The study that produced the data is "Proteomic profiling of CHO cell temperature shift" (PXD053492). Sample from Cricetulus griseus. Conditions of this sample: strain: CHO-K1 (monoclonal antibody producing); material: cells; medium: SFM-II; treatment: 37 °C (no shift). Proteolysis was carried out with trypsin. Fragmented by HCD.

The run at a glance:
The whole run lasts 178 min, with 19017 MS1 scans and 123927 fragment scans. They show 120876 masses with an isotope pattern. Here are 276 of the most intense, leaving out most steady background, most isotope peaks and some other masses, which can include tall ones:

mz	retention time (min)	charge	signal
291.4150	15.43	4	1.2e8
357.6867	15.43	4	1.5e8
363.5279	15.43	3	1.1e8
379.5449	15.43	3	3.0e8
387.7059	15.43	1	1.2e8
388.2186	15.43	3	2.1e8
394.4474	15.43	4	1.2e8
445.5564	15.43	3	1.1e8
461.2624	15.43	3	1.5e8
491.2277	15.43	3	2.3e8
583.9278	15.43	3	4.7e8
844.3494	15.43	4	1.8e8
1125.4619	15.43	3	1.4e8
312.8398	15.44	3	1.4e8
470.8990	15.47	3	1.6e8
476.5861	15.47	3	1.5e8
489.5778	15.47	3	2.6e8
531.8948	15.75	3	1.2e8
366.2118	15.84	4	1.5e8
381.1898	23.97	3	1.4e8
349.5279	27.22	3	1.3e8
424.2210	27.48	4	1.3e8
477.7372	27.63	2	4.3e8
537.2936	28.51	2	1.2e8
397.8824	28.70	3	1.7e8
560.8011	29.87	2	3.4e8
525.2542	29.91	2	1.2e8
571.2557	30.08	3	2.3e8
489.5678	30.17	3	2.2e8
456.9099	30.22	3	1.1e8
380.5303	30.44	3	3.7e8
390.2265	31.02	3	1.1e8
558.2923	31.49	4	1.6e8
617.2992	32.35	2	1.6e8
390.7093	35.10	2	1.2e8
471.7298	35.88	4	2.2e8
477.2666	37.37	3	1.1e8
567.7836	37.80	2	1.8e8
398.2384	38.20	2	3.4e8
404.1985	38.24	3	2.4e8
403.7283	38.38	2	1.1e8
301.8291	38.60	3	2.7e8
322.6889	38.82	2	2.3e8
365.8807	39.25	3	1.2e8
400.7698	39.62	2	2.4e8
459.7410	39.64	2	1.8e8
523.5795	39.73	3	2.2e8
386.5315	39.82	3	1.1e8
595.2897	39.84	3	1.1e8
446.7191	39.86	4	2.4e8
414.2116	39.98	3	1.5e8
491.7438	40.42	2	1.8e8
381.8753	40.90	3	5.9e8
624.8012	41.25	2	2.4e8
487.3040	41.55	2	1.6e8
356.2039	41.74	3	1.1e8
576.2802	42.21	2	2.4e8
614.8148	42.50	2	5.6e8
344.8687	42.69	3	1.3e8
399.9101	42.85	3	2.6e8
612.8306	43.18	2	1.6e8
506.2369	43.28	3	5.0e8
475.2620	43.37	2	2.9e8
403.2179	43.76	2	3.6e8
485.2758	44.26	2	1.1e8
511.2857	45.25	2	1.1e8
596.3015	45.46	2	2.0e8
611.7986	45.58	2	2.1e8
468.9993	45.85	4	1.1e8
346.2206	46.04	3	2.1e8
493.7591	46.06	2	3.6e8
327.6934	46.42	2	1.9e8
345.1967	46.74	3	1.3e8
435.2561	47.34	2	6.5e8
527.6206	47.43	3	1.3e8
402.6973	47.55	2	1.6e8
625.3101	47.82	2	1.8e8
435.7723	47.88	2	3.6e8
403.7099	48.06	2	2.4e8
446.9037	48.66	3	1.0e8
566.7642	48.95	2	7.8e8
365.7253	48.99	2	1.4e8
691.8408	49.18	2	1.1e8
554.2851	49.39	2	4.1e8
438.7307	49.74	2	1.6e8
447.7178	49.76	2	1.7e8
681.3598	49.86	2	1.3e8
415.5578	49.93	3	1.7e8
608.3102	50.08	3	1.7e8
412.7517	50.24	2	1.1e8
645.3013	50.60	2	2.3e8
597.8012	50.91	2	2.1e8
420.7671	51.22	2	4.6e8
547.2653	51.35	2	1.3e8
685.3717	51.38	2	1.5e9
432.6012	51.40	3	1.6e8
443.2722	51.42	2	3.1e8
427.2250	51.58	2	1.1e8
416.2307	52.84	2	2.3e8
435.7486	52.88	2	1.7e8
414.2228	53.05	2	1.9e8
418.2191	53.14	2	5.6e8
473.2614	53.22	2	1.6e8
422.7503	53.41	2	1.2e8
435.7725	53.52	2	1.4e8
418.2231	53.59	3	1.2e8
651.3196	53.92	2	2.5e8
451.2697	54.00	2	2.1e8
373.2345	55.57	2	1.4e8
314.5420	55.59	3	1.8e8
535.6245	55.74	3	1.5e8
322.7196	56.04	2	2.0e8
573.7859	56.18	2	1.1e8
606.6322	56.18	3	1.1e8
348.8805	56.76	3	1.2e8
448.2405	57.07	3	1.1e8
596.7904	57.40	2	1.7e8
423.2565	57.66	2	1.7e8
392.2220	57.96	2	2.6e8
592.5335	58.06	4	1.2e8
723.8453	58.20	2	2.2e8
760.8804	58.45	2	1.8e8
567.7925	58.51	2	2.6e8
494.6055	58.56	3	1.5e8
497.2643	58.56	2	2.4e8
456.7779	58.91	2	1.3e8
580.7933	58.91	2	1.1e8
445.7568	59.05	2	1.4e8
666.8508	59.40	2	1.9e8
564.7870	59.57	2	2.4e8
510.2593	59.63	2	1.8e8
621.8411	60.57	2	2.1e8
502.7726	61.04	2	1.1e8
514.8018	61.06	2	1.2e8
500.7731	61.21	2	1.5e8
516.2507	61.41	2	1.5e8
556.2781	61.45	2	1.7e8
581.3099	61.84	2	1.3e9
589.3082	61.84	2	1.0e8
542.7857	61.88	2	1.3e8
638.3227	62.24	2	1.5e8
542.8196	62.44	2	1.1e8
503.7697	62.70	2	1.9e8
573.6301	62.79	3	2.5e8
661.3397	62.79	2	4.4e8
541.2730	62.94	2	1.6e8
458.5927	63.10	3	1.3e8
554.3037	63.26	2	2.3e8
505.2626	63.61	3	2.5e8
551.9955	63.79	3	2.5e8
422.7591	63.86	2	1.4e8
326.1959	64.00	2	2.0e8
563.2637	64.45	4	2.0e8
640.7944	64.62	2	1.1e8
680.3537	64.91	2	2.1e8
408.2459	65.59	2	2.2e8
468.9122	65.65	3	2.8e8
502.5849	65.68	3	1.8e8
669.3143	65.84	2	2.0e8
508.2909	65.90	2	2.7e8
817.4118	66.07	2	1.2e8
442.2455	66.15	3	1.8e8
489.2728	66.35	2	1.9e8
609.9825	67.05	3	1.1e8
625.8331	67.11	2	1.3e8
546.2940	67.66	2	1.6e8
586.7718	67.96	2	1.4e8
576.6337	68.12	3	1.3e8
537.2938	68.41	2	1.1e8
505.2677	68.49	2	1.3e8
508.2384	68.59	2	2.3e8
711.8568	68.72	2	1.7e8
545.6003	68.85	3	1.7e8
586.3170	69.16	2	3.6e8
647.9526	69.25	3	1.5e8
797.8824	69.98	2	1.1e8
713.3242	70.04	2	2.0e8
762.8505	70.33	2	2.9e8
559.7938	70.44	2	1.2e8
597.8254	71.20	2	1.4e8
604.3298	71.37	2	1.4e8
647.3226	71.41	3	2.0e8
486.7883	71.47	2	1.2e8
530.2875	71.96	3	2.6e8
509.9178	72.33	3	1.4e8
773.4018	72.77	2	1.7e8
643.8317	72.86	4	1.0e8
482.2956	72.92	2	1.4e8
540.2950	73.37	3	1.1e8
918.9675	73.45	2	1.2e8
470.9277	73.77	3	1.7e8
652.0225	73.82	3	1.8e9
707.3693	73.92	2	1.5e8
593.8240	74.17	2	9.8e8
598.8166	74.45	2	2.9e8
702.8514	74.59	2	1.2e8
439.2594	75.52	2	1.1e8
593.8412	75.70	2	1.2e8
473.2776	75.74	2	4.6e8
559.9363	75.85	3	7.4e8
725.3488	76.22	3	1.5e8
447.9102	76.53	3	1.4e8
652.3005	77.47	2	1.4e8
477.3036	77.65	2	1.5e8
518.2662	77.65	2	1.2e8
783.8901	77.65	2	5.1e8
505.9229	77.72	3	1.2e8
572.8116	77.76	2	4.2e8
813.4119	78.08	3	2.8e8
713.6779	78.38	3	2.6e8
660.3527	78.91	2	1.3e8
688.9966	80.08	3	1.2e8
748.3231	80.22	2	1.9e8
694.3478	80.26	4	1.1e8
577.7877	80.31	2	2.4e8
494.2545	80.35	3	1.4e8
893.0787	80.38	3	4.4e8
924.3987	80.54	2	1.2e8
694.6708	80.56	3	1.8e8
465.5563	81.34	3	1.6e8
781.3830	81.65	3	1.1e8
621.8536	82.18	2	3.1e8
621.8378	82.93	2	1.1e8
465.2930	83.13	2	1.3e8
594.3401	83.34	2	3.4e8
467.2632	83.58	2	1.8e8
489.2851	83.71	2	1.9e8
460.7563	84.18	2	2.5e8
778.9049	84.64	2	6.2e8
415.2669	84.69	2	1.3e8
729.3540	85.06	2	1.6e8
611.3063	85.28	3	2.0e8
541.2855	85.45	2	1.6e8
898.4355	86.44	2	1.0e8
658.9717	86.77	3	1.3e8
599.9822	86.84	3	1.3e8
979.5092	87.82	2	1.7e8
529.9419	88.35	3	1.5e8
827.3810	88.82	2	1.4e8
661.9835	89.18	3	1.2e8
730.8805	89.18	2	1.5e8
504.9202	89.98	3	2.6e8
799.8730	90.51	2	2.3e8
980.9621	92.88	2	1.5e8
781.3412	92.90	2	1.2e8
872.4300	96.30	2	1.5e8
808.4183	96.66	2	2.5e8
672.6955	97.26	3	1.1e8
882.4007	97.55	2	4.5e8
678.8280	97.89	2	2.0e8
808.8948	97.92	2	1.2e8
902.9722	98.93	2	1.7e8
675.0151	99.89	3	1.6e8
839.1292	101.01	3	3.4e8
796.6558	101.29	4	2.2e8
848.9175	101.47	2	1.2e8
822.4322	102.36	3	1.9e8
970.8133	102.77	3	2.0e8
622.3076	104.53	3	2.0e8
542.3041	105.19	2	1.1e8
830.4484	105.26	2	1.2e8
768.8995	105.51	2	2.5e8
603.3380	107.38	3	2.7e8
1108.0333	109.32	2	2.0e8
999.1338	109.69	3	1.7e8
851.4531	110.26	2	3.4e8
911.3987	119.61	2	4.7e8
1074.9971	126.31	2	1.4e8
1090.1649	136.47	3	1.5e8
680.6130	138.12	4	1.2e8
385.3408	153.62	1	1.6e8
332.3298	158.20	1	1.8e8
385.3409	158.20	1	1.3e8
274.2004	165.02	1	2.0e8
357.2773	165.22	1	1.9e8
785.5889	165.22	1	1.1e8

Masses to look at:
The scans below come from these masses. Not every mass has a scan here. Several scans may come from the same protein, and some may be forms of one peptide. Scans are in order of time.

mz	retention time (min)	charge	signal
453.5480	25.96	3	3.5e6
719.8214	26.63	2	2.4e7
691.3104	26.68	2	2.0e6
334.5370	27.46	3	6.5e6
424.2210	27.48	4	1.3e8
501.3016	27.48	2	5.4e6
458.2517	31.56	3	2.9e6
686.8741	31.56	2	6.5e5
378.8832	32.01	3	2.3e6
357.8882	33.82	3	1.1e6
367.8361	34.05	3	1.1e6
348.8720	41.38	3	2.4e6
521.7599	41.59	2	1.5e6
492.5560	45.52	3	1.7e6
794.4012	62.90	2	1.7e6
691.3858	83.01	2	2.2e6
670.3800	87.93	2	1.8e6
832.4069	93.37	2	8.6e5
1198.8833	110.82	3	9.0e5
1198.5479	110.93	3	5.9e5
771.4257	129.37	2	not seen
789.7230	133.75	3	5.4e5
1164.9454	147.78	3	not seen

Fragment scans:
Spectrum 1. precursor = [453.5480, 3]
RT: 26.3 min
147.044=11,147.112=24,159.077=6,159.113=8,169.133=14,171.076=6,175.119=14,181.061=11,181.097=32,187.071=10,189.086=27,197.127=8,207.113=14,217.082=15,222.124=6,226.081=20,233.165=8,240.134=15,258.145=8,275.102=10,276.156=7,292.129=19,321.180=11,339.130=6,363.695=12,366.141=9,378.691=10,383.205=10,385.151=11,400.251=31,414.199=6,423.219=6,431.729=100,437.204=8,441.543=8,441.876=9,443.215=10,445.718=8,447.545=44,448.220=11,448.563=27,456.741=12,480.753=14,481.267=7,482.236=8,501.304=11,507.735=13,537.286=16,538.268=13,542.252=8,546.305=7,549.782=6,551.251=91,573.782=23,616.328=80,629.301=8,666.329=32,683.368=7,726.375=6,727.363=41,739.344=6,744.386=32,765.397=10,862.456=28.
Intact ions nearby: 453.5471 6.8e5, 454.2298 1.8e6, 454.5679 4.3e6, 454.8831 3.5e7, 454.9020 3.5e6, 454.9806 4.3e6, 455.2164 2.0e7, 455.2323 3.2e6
Candidate: EKSEEDRYFR (99%)
Source protein: ATPase inhibitor, mitochondrial (Atp5if1, G3H1Z3)
Matched peaks: 175.119 -> y1, 321.180 -> y4++, 378.691 -> y5++, 443.215 -> y6++, 507.735 -> y7++, 551.251 -> y8++, 258.145 -> b2, 739.344 -> y5-NH3, 240.134 -> b2-H2O, 447.545 -> p-H2O+++

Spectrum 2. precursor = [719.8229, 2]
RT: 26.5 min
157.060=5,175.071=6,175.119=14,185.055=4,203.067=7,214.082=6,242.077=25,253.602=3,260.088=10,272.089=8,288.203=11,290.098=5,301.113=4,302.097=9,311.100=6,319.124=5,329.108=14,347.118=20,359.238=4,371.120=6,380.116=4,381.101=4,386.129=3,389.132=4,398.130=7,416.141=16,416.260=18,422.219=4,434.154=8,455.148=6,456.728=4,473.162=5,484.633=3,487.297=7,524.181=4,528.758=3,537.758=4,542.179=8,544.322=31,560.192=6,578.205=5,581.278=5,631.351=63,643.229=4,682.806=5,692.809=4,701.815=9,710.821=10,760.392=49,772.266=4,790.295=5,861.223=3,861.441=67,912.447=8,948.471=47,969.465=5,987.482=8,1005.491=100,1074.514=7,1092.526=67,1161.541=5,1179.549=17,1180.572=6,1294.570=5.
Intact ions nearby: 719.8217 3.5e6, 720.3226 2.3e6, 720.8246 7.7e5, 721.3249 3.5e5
Candidate: GSDSSGSTESGAGAIR (99%)
Source protein: ATPase inhibitor, mitochondrial (Atp5if1, G3H1Z3)
Matched peaks: 175.119 -> y1, 288.203 -> y2, 359.238 -> y3, 416.260 -> y4, 487.297 -> y5, 544.322 -> y6, 631.351 -> y7, 760.392 -> y8, 861.441 -> y9, 948.471 -> y10, 1005.491 -> y11, 1092.526 -> y12, 1179.549 -> y13, 1294.570 -> y14, 260.088 -> b3, 347.118 -> b4, 434.154 -> b5, 578.205 -> b7, 422.219 -> y9-H2O++, 987.482 -> y11-H2O, 1074.514 -> y12-H2O, 537.758 -> y12-H2O++, 1161.541 -> y13-H2O, 581.278 -> y13-H2O++, 682.806 -> y15-NH3++, 242.077 -> b3-H2O, 329.108 -> b4-H2O, 416.141 -> b5-H2O, 473.162 -> b6-H2O, 560.192 -> b7-H2O, 319.124 -> a4, 710.821 -> p-H2O++, 157.060 -> internal SS-H2O, 175.071 -> internal SS, 185.055 -> internal SD-H2O, 203.067 -> internal SD, 272.089 -> internal SDS-H2O, 290.098 -> internal SDS

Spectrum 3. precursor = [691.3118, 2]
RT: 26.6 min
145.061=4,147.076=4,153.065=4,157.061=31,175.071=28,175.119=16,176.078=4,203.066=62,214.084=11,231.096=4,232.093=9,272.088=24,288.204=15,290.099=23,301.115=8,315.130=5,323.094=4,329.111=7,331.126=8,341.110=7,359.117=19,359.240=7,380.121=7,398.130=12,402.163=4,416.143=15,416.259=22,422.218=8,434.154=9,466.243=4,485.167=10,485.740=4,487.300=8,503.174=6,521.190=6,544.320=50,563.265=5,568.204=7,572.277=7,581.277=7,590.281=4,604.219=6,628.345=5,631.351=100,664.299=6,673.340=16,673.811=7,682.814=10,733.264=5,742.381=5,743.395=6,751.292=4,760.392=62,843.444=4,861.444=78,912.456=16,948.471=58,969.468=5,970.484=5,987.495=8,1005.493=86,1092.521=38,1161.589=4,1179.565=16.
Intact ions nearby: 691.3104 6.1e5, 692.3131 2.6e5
Relative to scan 2, the neutral mass is about 57.02 Da lighter. Shared peaks include that scan's y6, y7, y8, y9, y10, y11, y12 and y13. Shifted by that mass: that scan's b3 to 203.066 (b2 here), b4 to 290.099 (b3 here), b7 to 521.190 (b6 here).
Candidate: SDSSGSTESGAGAIR (99%)
Source protein: ATPase inhibitor, mitochondrial (Atp5if1, G3H1Z3)
Matched peaks: 175.119 -> y1, 288.204 -> y2, 359.240 -> y3, 416.259 -> y4, 487.300 -> y5, 544.320 -> y6, 631.351 -> y7, 760.392 -> y8, 861.444 -> y9, 948.471 -> y10, 1005.493 -> y11, 1092.521 -> y12, 1179.565 -> y13, 590.281 -> y13++, 203.066 -> b2, 290.099 -> b3, 434.154 -> b5, 521.190 -> b6, 742.381 -> y8-H2O, 843.444 -> y9-H2O, 422.218 -> y9-H2O++, 987.495 -> y11-H2O, 581.277 -> y13-H2O++, 272.088 -> b3-H2O, 359.117 -> b4-H2O, 416.143 -> b5-H2O, 503.174 -> b6-H2O, 604.219 -> b7-H2O, 733.264 -> b8-H2O, 175.071 -> a2, 145.061 -> internal SG, 214.084 -> internal SSG-H2O, 231.096 -> internal TE, 232.093 -> internal SSG

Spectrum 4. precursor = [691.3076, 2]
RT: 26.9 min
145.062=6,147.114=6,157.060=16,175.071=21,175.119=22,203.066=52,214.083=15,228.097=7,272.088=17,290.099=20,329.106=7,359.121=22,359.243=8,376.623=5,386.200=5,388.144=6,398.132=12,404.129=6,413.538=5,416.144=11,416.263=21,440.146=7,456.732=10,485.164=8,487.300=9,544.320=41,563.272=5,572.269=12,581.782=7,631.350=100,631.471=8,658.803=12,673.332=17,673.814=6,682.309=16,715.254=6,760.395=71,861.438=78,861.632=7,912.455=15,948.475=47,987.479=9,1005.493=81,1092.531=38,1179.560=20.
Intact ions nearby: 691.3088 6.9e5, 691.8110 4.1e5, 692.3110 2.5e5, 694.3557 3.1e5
Same precursor as scan 3 and at about the same time. Recurring here: that scan's y6, y7, y8, y9, y10, y11, y12 and y13.
Candidate: SDSSGSTESGAGAIR (99%)
Source protein: ATPase inhibitor, mitochondrial (Atp5if1, G3H1Z3)
Matched peaks: 175.119 -> y1, 359.243 -> y3, 416.263 -> y4, 487.300 -> y5, 544.320 -> y6, 631.350 -> y7, 760.395 -> y8, 861.438 -> y9, 948.475 -> y10, 1005.493 -> y11, 1092.531 -> y12, 1179.560 -> y13, 203.066 -> b2, 290.099 -> b3, 987.479 -> y11-H2O, 272.088 -> b3-H2O, 359.121 -> b4-H2O, 416.144 -> b5-H2O, 175.071 -> a2, 682.309 -> p-H2O++, 145.062 -> internal SG

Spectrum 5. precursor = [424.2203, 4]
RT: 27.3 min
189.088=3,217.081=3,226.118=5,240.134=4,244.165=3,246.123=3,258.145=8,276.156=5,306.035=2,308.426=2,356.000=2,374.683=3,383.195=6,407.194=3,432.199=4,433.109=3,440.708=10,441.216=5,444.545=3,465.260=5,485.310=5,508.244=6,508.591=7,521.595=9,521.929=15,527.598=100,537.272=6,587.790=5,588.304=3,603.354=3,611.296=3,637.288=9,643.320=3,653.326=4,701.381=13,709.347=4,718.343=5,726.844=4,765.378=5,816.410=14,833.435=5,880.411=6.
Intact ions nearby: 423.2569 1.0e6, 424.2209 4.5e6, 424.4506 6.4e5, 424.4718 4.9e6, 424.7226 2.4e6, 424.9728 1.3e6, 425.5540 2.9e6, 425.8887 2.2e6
Candidate: not identified

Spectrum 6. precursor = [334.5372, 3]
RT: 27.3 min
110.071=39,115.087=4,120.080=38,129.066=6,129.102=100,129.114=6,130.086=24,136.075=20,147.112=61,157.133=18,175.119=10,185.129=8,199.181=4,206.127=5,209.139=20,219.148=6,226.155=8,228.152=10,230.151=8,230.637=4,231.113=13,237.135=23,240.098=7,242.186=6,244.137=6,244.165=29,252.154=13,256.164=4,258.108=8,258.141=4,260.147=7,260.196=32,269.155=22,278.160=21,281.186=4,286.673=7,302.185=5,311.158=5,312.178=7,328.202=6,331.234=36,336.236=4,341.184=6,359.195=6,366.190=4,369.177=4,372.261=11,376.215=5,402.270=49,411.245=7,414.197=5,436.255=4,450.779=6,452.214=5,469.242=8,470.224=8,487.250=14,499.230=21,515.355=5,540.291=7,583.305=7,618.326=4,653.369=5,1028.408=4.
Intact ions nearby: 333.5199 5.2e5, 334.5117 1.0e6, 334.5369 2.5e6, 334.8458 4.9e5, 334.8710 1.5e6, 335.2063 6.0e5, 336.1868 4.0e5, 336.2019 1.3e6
Candidate: TKEQLAALK (99%)
Source protein: ATPase inhibitor, mitochondrial (Atp5if1, G3H1Z3)
Matched peaks: 147.112 -> y1, 260.196 -> y2, 331.234 -> y3, 402.270 -> y4, 515.355 -> y5, 450.779 -> y8++, 230.151 -> b2, 359.195 -> b3, 487.250 -> b4, 129.102 -> y1-H2O, 130.086 -> y1-NH3, 242.186 -> y2-H2O, 341.184 -> b3-H2O, 469.242 -> b4-H2O, 470.224 -> b4-NH3, 583.305 -> b5-NH3, 653.369 -> b6-H2O, 256.164 -> internal LAA

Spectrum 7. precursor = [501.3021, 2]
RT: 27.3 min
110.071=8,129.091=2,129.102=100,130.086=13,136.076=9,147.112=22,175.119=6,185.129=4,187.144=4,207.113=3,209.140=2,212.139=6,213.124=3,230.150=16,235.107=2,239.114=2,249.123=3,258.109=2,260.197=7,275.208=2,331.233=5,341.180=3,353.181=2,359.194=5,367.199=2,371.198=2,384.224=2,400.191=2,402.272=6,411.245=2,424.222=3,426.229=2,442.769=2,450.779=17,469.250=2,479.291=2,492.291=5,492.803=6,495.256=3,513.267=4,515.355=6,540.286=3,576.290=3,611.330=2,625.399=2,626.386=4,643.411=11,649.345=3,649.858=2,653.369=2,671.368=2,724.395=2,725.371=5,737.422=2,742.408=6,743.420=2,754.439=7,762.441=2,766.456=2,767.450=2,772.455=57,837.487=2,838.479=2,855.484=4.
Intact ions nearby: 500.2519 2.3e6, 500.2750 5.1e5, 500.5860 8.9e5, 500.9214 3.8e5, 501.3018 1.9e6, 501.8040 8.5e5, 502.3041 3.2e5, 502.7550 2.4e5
The same neutral mass as scan 6, in a different charge state and at about the same time. The peaks in common include that scan's b2, b3, y1, y2, y3, y4, y5 and y8++.
Candidate: TKEQLAALK (99%)
Source protein: ATPase inhibitor, mitochondrial (Atp5if1, G3H1Z3)
Matched peaks: 147.112 -> y1, 260.197 -> y2, 331.233 -> y3, 402.272 -> y4, 515.355 -> y5, 643.411 -> y6, 772.455 -> y7, 450.779 -> y8++, 230.150 -> b2, 359.194 -> b3, 671.368 -> b6, 742.408 -> b7, 855.484 -> b8, 129.102 -> y1-H2O, 130.086 -> y1-NH3, 626.386 -> y6-NH3, 754.439 -> y7-H2O, 212.139 -> b2-H2O, 213.124 -> b2-NH3, 341.180 -> b3-H2O, 724.395 -> b7-H2O, 837.487 -> b8-H2O, 492.291 -> p-H2O++, 185.129 -> internal LA, 258.109 -> internal EQ, 384.224 -> internal QLAA

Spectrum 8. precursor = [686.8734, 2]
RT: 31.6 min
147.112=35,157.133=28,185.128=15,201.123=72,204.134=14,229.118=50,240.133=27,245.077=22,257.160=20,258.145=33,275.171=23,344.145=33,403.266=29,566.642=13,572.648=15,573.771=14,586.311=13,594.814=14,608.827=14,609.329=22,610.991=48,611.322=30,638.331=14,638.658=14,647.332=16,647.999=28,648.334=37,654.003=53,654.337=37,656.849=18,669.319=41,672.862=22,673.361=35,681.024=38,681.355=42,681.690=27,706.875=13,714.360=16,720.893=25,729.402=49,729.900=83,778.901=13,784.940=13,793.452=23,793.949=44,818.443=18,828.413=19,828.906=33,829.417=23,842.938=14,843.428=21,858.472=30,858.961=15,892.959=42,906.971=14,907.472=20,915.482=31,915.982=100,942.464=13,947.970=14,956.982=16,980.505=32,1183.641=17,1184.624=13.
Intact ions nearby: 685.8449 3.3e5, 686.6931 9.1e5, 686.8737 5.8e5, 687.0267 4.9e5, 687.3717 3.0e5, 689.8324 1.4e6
Candidate: AIEQLKEQAASGK (90%)
Source protein: Eukaryotic translation initiation factor 2A (Eif2a, A0A8C2MH21)
Matched peaks: 147.112 -> y1, 204.134 -> y2, 818.443 -> y8, 594.814 -> y11++, 185.128 -> b2, 157.133 -> a2

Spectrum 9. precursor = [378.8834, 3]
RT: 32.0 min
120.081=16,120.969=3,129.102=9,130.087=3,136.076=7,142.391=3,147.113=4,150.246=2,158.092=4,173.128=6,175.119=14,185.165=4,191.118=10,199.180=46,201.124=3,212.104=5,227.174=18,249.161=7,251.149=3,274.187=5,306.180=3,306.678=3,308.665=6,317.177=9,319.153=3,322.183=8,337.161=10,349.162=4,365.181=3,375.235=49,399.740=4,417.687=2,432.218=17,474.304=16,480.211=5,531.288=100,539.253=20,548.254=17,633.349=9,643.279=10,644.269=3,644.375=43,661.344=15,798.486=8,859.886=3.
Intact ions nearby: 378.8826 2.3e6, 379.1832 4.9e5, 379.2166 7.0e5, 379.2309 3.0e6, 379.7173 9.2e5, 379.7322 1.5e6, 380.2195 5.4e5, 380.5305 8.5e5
Candidate: AQHPNIVTVR (99%)
Source protein: Cyclin-dependent kinase 11B (LOC118237656, A0A9J7F985)
Matched peaks: 175.119 -> y1, 274.187 -> y2, 375.235 -> y3, 474.304 -> y4, 798.486 -> y7, 399.740 -> y7++, 337.161 -> b3, 548.254 -> b5, 661.344 -> b6, 158.092 -> y1-NH3, 319.153 -> b3-H2O, 633.349 -> a6, 349.162 -> internal HPN

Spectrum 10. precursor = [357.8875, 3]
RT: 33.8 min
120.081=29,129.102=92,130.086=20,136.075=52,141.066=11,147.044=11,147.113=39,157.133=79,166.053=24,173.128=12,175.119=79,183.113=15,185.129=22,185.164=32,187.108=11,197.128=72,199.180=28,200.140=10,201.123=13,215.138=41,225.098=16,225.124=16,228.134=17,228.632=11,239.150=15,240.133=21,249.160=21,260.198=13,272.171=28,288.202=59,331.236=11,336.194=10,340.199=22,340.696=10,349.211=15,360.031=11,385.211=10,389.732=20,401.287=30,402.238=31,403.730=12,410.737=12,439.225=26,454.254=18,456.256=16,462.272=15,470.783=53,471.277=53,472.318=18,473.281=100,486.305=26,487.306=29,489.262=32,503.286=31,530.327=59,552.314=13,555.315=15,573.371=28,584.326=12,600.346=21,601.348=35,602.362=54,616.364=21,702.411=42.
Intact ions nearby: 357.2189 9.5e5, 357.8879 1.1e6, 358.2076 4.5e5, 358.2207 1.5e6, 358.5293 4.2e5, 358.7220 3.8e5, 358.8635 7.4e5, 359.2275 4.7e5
Candidate: IQKETALLR (99%)
Source protein: Eukaryotic translation initiation factor 2A (Eif2a, A0A8C2MH21)
Matched peaks: 175.119 -> y1, 288.202 -> y2, 401.287 -> y3, 472.318 -> y4, 573.371 -> y5, 702.411 -> y6, 336.194 -> b6++, 470.783 -> y8-H2O++, 471.277 -> y8-NH3++, 225.124 -> b2-NH3

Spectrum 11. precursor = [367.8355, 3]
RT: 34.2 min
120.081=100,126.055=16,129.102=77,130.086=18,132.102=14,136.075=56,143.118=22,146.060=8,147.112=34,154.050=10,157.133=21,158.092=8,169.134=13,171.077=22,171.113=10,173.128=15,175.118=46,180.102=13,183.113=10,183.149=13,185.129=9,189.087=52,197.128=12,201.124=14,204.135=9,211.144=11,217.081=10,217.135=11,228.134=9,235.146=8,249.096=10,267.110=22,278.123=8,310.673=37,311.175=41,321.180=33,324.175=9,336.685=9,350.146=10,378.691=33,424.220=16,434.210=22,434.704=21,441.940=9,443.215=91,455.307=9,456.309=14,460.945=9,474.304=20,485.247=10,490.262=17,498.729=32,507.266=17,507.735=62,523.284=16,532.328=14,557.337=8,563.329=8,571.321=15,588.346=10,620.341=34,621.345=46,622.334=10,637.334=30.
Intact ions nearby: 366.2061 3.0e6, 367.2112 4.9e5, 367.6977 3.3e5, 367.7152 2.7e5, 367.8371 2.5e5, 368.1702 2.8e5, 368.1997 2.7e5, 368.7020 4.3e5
Against scan 1, the neutral mass is about 257.14 Da lighter. Shared peaks include that scan's y1, y4++, y5++, y6++ and y7++.
Candidate: SEEDRYFR (99%)
Source protein: ATPase inhibitor, mitochondrial (Atp5if1, G3H1Z3)
Matched peaks: 175.118 -> y1, 485.247 -> y3, 321.180 -> y4++, 378.691 -> y5++, 443.215 -> y6++, 507.735 -> y7++, 217.081 -> b2, 158.092 -> y1-NH3, 434.210 -> y6-H2O++, 434.704 -> y6-NH3++, 498.729 -> y7-H2O++, 189.087 -> a2, 120.081 -> F immonium, 136.075 -> Y immonium

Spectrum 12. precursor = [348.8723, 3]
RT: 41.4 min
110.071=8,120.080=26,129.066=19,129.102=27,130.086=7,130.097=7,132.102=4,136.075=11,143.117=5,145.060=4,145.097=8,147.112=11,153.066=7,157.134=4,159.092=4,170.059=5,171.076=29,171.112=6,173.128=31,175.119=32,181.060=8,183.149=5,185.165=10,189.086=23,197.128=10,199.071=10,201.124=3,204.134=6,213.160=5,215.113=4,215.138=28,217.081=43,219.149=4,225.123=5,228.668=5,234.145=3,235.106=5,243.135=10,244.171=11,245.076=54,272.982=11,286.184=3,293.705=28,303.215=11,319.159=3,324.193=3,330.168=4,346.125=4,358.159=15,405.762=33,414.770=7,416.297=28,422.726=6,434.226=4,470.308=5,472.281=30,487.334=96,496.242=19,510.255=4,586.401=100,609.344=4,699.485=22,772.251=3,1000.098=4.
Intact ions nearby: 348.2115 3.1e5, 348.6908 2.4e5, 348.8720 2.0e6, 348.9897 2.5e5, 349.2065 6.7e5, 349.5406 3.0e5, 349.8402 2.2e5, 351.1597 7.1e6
Candidate: TDEIVALKR (99%)
Source protein: Cyclin-dependent kinase 11B (LOC118237656, A0A9J7F985)
Matched peaks: 175.119 -> y1, 303.215 -> y2, 416.297 -> y3, 487.334 -> y4, 244.171 -> y4++, 586.401 -> y5, 293.705 -> y5++, 699.485 -> y6, 414.770 -> y7++, 472.281 -> y8++, 217.081 -> b2, 346.125 -> b3, 286.184 -> y2-NH3, 470.308 -> y4-NH3, 405.762 -> y7-H2O++, 199.071 -> b2-H2O, 189.086 -> a2, 143.117 -> internal VA-CO, 171.112 -> internal VA, 185.165 -> internal IV-CO, 213.160 -> internal IV, 215.138 -> internal EI-CO, 225.123 -> internal EI-H2O, 243.135 -> internal EI, 245.076 -> internal DE, 358.159 -> internal DEI

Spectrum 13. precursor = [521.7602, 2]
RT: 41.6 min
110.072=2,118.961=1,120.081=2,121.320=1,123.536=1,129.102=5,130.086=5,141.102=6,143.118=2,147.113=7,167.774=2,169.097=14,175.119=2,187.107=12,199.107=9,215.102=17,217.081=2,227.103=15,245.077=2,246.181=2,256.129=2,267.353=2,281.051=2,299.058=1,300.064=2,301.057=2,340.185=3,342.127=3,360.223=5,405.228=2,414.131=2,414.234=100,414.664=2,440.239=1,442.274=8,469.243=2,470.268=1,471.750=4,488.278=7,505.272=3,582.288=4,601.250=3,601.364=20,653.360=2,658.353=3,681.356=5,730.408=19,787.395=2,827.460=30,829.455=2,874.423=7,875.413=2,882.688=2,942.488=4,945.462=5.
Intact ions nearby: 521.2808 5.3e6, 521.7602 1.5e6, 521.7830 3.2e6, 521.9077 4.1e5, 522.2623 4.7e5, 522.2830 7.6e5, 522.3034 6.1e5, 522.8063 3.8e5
Candidate: PASETDPLGR (90%)
Source protein: E3 ubiquitin-protein ligase RNF114 (H671_6g16002, A0A061HYS2)
Matched peaks: 175.119 -> y1, 442.274 -> y4, 658.353 -> y6, 787.395 -> y7, 874.423 -> y8, 945.462 -> y9, 169.097 -> b2, 256.129 -> b3, 601.250 -> b6, 141.102 -> a2

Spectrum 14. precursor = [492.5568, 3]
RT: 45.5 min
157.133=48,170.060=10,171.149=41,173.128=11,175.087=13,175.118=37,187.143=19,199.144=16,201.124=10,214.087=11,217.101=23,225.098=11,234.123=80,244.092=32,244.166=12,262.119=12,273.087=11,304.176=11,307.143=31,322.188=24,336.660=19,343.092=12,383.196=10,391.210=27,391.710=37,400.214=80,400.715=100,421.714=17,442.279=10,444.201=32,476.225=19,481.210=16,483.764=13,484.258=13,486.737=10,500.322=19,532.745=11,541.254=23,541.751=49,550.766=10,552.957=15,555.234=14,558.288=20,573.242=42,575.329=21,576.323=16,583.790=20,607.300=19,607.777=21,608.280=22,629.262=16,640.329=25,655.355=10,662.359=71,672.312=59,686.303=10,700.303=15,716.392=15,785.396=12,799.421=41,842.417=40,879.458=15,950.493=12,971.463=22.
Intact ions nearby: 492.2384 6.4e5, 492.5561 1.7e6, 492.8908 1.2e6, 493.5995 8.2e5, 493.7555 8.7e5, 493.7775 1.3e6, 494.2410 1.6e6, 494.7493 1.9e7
Candidate: NFDQEGLVEHC(cam)K (99%)
Source protein: E3 ubiquitin-protein ligase RNF114 (H671_6g16002, A0A061HYS2)
Matched peaks: 307.143 -> y2, 444.201 -> y3, 573.242 -> y4, 672.312 -> y5, 336.660 -> y5++, 785.396 -> y6, 842.417 -> y7, 421.714 -> y7++, 971.463 -> y8, 607.777 -> y10++, 262.119 -> b2, 555.234 -> y4-H2O, 541.254 -> y9-H2O++, 541.751 -> y9-NH3++, 234.123 -> a2, 608.280 -> y10++ isotope
Further peaks fit a co-eluting peptide: AIHSWLTR [z=2] - 175.118 -> y1, 322.188 -> b3, 575.329 -> y4, 662.359 -> y5, 799.421 -> y6

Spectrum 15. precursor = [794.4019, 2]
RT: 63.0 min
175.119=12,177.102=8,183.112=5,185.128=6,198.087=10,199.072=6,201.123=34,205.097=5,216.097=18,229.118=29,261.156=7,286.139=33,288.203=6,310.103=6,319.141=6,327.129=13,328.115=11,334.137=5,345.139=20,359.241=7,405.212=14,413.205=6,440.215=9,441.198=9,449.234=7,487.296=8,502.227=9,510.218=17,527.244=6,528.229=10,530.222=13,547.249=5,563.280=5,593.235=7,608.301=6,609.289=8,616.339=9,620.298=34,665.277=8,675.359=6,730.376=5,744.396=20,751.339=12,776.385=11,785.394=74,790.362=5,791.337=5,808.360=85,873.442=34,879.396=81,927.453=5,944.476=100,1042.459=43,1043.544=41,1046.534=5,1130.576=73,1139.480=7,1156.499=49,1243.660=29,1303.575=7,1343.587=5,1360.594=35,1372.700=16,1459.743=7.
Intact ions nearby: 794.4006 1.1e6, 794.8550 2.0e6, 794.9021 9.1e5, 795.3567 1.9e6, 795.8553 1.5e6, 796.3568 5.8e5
Candidate: QSELSVAEQEQALR (99%)
Source protein: Coiled-coil domain-containing protein 22 (Ccdc22, A0A061HUX4)
Matched peaks: 175.119 -> y1, 288.203 -> y2, 359.241 -> y3, 487.296 -> y4, 616.339 -> y5, 744.396 -> y6, 873.442 -> y7, 944.476 -> y8, 1043.544 -> y9, 1130.576 -> y10, 1243.660 -> y11, 1372.700 -> y12, 1459.743 -> y13, 730.376 -> y13++, 216.097 -> b2, 345.139 -> b3, 927.453 -> y8-NH3, 198.087 -> b2-H2O, 199.072 -> b2-NH3, 327.129 -> b3-H2O, 328.115 -> b3-NH3, 440.215 -> b4-H2O, 441.198 -> b4-NH3, 527.244 -> b5-H2O, 528.229 -> b5-NH3, 785.394 -> p-H2O++, 183.112 -> internal LS-H2O, 185.128 -> internal AL, 201.123 -> internal LS
Further peaks fit a co-eluting peptide: VEGFNYAGMGNSTNK [z=2] - 229.118 -> b2, 261.156 -> y2, 286.139 -> b3, 449.234 -> y4, 547.249 -> b5, 563.280 -> y5, 620.298 -> y6, 751.339 -> y7, 808.360 -> y8, 879.396 -> y9, 1042.459 -> y10, 1156.499 -> y11, 1303.575 -> y12, 1360.594 -> y13

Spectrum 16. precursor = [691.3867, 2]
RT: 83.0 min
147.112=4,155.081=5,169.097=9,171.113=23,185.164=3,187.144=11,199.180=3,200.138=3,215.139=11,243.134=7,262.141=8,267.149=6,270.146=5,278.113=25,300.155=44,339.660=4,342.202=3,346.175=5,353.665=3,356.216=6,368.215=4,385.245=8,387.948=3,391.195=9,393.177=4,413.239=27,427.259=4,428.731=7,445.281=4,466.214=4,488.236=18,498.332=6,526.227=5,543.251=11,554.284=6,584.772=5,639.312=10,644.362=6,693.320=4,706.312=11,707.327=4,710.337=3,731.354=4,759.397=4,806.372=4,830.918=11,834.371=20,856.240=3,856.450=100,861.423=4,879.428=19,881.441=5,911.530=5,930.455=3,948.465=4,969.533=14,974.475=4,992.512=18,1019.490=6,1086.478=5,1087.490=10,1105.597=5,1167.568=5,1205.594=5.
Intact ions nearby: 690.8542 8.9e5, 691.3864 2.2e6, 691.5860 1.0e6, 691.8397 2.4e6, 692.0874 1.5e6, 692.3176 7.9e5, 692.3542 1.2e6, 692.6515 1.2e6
Candidate: AVELLPDGAANLAK (99%)
Source protein: Coiled-coil domain-containing protein 22 (Ccdc22, A0A061HUX4)
Matched peaks: 147.112 -> y1, 445.281 -> y4, 759.397 -> y8, 856.450 -> y9, 428.731 -> y9++, 969.533 -> y10, 171.113 -> b2, 300.155 -> b3, 413.239 -> b4, 200.138 -> y2-H2O, 385.245 -> a4, 342.202 -> internal VEL, 356.216 -> internal ELL, 526.227 -> internal PDGAAN

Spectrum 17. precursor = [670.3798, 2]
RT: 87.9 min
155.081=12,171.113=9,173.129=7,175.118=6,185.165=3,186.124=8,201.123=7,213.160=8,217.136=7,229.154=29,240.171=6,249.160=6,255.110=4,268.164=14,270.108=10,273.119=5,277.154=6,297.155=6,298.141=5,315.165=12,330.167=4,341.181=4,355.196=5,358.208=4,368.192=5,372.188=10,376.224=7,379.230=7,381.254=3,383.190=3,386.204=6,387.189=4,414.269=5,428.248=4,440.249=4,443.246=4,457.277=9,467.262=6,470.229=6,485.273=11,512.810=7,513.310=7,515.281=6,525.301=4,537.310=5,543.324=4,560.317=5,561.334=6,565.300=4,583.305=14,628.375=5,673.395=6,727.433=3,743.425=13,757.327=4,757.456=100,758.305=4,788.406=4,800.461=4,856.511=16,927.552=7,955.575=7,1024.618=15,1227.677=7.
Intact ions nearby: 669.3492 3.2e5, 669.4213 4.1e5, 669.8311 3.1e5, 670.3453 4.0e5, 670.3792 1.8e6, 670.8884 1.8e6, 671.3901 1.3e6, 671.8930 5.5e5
Candidate: LSDPGIPVSVLSR (99%)
Source protein: Tyrosine-protein kinase (Jak1, A0A8C2LLJ5)
Matched peaks: 175.118 -> y1, 561.334 -> y5, 757.456 -> y7, 379.230 -> y7++, 927.552 -> y9, 1024.618 -> y10, 512.810 -> y10++, 201.123 -> b2, 470.229 -> b5, 583.305 -> b6, 358.208 -> y3-NH3, 457.277 -> y4-NH3, 543.324 -> y5-H2O, 298.141 -> b3-H2O, 565.300 -> b6-H2O, 173.129 -> a2, 268.164 -> internal PGI, 270.108 -> internal DPG, 383.190 -> internal DPGI, 513.310 -> y10++ isotope
Further peaks fit a co-eluting peptide: LGGSAVISLEGKPL [z=2] - 171.113 -> b2, 229.154 -> y2, 315.165 -> b4, 386.204 -> b5, 414.269 -> y4, 485.273 -> b6, 743.425 -> y7, 856.511 -> y8, 955.575 -> y9

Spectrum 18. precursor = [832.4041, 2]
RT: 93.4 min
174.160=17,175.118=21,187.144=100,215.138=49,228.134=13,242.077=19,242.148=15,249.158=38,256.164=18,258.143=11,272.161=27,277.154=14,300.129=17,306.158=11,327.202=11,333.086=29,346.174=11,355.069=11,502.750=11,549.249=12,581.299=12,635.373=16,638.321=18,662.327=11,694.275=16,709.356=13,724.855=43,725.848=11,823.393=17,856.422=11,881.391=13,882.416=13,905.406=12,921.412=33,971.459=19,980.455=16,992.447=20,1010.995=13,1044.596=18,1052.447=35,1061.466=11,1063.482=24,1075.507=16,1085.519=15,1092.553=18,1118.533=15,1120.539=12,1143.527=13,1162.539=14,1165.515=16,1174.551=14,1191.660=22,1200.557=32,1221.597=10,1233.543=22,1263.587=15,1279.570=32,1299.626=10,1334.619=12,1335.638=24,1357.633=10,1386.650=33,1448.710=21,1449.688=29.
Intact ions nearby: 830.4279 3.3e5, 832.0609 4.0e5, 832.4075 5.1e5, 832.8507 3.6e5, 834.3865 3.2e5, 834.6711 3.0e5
Candidate: TLGINLMQVETEC(cam)R (99%)
Source protein: Coiled-coil domain-containing protein 22 (Ccdc22, A0A061HUX4)
Matched peaks: 175.118 -> y1, 694.275 -> y5, 921.412 -> y7, 1052.447 -> y8, 1165.515 -> y9, 1279.570 -> y10, 1449.688 -> y12, 215.138 -> b2, 272.161 -> b3, 187.144 -> a2, 823.393 -> p-H2O++

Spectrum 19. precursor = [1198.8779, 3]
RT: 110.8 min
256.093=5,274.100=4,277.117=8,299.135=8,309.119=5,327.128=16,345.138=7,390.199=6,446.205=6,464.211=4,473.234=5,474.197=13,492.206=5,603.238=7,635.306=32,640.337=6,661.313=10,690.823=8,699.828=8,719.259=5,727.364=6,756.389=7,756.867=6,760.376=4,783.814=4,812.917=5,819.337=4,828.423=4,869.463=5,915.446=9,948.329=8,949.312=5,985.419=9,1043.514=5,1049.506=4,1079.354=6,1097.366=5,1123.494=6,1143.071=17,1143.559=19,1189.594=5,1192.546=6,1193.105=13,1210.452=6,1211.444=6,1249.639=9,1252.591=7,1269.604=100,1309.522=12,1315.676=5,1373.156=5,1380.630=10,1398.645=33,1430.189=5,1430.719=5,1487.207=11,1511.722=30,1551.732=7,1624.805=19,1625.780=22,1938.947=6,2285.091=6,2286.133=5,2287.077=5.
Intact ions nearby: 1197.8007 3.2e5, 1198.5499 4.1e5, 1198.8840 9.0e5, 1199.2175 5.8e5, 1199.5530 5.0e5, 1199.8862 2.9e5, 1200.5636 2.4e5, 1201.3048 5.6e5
Candidate: EGSAFEDDDMLVSTSASN(deam)LLLEPEQSTSHLNEK (75%) or EGSAFEDDDMLVSTSASNLLLEPEQSTSHLNEK at M+1 (10%)
Source protein: Double-strand-break repair protein rad21 homolog isoform X2 (Rad21, A0A9J7K1S2)
Matched peaks, taking the likeliest candidate: 390.199 -> y3, 640.337 -> y5, 727.364 -> y6, 828.423 -> y7, 915.446 -> y8, 1043.514 -> y9, 1269.604 -> y11, 635.306 -> y11++, 1398.645 -> y12, 699.828 -> y12++, 1511.722 -> y13, 1624.805 -> y14, 812.917 -> y14++, 869.463 -> y15++, 1049.506 -> y19++, 2286.133 -> y21, 1143.559 -> y21++, 1193.105 -> y22++, 1249.639 -> y23++, 1430.189 -> y26++, 1625.780 -> y29++, 274.100 -> b3, 345.138 -> b4, 492.206 -> b5, 1097.366 -> b10, 1210.452 -> b11, 1309.522 -> b12, 1252.591 -> y11-NH3, 1380.630 -> y12-H2O, 690.823 -> y12-H2O++, 256.093 -> b3-H2O, 327.128 -> b4-H2O, 474.197 -> b5-H2O, 603.238 -> b6-H2O, 948.329 -> b9-H2O, 1079.354 -> b10-H2O, 464.211 -> a5, 277.117 -> internal FE

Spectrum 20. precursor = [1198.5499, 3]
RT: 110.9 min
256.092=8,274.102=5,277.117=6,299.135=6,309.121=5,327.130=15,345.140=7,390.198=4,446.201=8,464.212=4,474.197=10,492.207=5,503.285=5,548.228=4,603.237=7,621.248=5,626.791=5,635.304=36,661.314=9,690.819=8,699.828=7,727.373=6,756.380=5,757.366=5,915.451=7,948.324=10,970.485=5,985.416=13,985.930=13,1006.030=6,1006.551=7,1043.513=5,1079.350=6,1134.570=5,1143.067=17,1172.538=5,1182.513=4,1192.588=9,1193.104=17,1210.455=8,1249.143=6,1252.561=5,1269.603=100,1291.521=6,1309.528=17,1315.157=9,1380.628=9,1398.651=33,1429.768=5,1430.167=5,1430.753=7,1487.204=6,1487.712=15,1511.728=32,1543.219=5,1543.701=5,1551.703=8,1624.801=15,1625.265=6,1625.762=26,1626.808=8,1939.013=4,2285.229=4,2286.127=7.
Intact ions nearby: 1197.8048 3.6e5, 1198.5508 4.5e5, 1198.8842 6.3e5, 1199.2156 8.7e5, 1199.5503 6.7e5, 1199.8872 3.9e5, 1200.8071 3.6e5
Candidate: EGSAFEDDDMLVSTSASNLLLEPEQSTSHLNEK (99%)
Source protein: Double-strand-break repair protein rad21 homolog isoform X2 (Rad21, A0A9J7K1S2)
Matched peaks: 390.198 -> y3, 503.285 -> y4, 727.373 -> y6, 915.451 -> y8, 1043.513 -> y9, 1172.538 -> y10, 1269.603 -> y11, 635.304 -> y11++, 1398.651 -> y12, 699.828 -> y12++, 1511.728 -> y13, 756.380 -> y13++, 1624.801 -> y14, 1143.067 -> y21++, 1192.588 -> y22++, 1249.143 -> y23++, 1487.204 -> y27++, 1551.703 -> y28++, 1625.265 -> y29++, 274.102 -> b3, 345.140 -> b4, 492.207 -> b5, 621.248 -> b6, 1210.455 -> b11, 1309.528 -> b12, 1252.561 -> y11-NH3, 626.791 -> y11-NH3++, 1380.628 -> y12-H2O, 690.819 -> y12-H2O++, 1134.570 -> y21-NH3++, 1543.219 -> y28-NH3++, 256.092 -> b3-H2O, 327.130 -> b4-H2O, 474.197 -> b5-H2O, 603.237 -> b6-H2O, 948.324 -> b9-H2O, 1079.350 -> b10-H2O, 1291.521 -> b12-H2O, 464.212 -> a5, 277.117 -> internal FE, 1487.712 -> y27++ isotope

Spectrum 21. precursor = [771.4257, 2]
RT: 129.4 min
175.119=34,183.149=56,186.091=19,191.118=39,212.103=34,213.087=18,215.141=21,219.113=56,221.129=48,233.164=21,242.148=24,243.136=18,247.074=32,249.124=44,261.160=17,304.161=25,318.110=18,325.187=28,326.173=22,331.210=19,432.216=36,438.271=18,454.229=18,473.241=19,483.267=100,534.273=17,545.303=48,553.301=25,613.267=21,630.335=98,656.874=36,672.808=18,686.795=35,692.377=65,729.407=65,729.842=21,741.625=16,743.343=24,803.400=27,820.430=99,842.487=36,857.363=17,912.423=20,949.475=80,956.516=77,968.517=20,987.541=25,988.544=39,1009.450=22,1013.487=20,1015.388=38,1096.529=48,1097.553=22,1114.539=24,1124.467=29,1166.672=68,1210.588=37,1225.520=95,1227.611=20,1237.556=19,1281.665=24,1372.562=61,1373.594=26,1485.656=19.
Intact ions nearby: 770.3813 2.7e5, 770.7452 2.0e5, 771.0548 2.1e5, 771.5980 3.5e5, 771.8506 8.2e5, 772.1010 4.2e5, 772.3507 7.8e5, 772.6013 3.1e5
Candidate: LFDPINLVFPPGGR (99%)
Source protein: Conserved oligomeric Golgi complex subunit 5 (Cog5, A0A8C2QH74)
Matched peaks: 175.119 -> y1, 483.267 -> y5, 630.335 -> y6, 729.407 -> y7, 842.487 -> y8, 1166.672 -> y11, 261.160 -> b2, 473.241 -> b4, 233.164 -> a2, 212.103 -> internal PGG, 325.187 -> internal PIN, 326.173 -> internal DPI, 438.271 -> internal PINL
Further peaks fit a co-eluting peptide: FTLDC(cam)THPVEDGIMDAANFEQFLQER [z=4] - 249.124 -> b2, 304.161 -> y2, 545.303 -> y4, 692.377 -> y5, 820.430 -> y6, 949.475 -> y7, 1210.588 -> y9

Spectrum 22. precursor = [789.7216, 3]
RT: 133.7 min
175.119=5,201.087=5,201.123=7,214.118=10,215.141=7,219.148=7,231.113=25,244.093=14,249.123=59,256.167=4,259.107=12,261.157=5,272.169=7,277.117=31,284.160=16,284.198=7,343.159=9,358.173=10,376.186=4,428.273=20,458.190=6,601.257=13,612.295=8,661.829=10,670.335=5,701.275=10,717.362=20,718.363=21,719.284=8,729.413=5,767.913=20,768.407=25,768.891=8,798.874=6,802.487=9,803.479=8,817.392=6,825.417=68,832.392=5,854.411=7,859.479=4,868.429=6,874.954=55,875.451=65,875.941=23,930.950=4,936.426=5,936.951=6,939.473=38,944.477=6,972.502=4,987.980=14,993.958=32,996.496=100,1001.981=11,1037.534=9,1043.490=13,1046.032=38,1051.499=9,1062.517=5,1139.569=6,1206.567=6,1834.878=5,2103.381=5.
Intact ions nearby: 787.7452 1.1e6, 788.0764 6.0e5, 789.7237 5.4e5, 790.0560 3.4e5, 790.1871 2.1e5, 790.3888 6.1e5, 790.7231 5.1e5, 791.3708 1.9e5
Candidate: EFVNEVDVLVFMLDSSDRPR (99%)
Source protein: ADP-ribosylation factor-like protein 10 isoform X2 (Arl10, A0A3L7HUW1)
Matched peaks: 175.119 -> y1, 272.169 -> y2, 428.273 -> y3, 717.362 -> y6, 832.392 -> y7, 612.295 -> y10++, 661.829 -> y11++, 718.363 -> y12++, 767.913 -> y13++, 825.417 -> y14++, 874.954 -> y15++, 939.473 -> y16++, 996.496 -> y17++, 1046.032 -> y18++, 277.117 -> b2, 376.186 -> b3, 1206.567 -> y10-NH3, 930.950 -> y16-NH3++, 987.980 -> y17-NH3++, 259.107 -> b2-H2O, 358.173 -> b3-H2O, 601.257 -> b5-H2O, 249.123 -> a2, 214.118 -> internal VN, 244.093 -> internal NE, 343.159 -> internal VNE, 458.190 -> internal NEVD, 875.451 -> y15++ isotope

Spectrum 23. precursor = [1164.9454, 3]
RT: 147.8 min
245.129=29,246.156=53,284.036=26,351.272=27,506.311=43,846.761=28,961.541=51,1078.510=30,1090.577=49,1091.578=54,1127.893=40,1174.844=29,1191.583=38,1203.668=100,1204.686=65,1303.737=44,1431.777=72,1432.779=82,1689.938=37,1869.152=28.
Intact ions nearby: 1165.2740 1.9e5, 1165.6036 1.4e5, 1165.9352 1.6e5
Candidate: AAQSLSELDYLSQGIDLSGIEVIENDLLFIAR (90%)
Source protein: Conserved oligomeric Golgi complex subunit 5 (Cog5, A0A8C2QH74)
Matched peaks: 246.156 -> y2, 506.311 -> y4, 961.541 -> y8, 1090.577 -> y9, 1203.668 -> y10, 1431.777 -> y12, 1078.510 -> b10, 1191.583 -> b11, 1091.578 -> y9 isotope, 1432.779 -> y12 isotope

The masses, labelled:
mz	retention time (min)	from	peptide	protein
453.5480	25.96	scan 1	EKSEEDRYFR	Atp5if1
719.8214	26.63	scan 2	GSDSSGSTESGAGAIR	Atp5if1
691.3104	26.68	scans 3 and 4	SDSSGSTESGAGAIR	Atp5if1
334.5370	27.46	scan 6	TKEQLAALK	Atp5if1
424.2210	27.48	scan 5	unlabelled	-
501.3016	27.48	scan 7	TKEQLAALK	Atp5if1
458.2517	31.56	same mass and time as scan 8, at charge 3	AIEQLKEQAASGK	Eif2a
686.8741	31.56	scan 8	AIEQLKEQAASGK	Eif2a
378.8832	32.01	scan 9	AQHPNIVTVR	Cyclin-dependent kinase 11B (A0A9J7F985)
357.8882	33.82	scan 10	IQKETALLR	Eif2a
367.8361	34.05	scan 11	SEEDRYFR	Atp5if1
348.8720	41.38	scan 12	TDEIVALKR	Cyclin-dependent kinase 11B (A0A9J7F985)
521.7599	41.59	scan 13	PASETDPLGR	E3 ubiquitin-protein ligase RNF114 (A0A061HYS2)
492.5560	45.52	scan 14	NFDQEGLVEHC(cam)K	E3 ubiquitin-protein ligase RNF114 (A0A061HYS2)
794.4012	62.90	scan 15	QSELSVAEQEQALR	Ccdc22
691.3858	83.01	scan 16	AVELLPDGAANLAK	Ccdc22
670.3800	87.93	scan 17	LSDPGIPVSVLSR	Jak1
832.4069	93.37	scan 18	TLGINLMQVETEC(cam)R	Ccdc22
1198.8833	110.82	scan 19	EGSAFEDDDMLVSTSASN(deam)LLLEPEQSTSHLNEK (uncertain)	Rad21
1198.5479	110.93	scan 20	EGSAFEDDDMLVSTSASNLLLEPEQSTSHLNEK	Rad21
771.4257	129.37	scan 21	LFDPINLVFPPGGR	Cog5
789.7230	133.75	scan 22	EFVNEVDVLVFMLDSSDRPR	Arl10
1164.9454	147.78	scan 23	AAQSLSELDYLSQGIDLSGIEVIENDLLFIAR	Cog5

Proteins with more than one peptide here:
- Scans 1, 2, 3, 4, 6, 7 and 11: 5 peptides of ATPase inhibitor, mitochondrial (Atp5if1, G3H1Z3). These scans cover residues 26-41, 51-60 and 63-71 of its 106 residues.
- Scans 8 and 10: 2 peptides of Eukaryotic translation initiation factor 2A (Eif2a, A0A8C2MH21). These scans cover residues 553-565 and 575-583 of its 592 residues.
- Scans 9 and 12: 2 peptides of Cyclin-dependent kinase 11B (LOC118237656, A0A9J7F985). These scans cover residues 450-458 and 482-491 of its 785 residues.
- Scans 13 and 14: 2 peptides of E3 ubiquitin-protein ligase RNF114 (H671_6g16002, A0A061HYS2). These scans cover residues 18-27 and 151-162 of its 250 residues.
- Scans 15, 16 and 18: 3 peptides of Coiled-coil domain-containing protein 22 (Ccdc22, A0A061HUX4). These scans cover residues 357-384 and 389-402 of its 627 residues.
- Scans 21 and 23: 2 peptides of Conserved oligomeric Golgi complex subunit 5 (Cog5, A0A8C2QH74). These scans cover residues 172-203 and 462-475 of its 829 residues.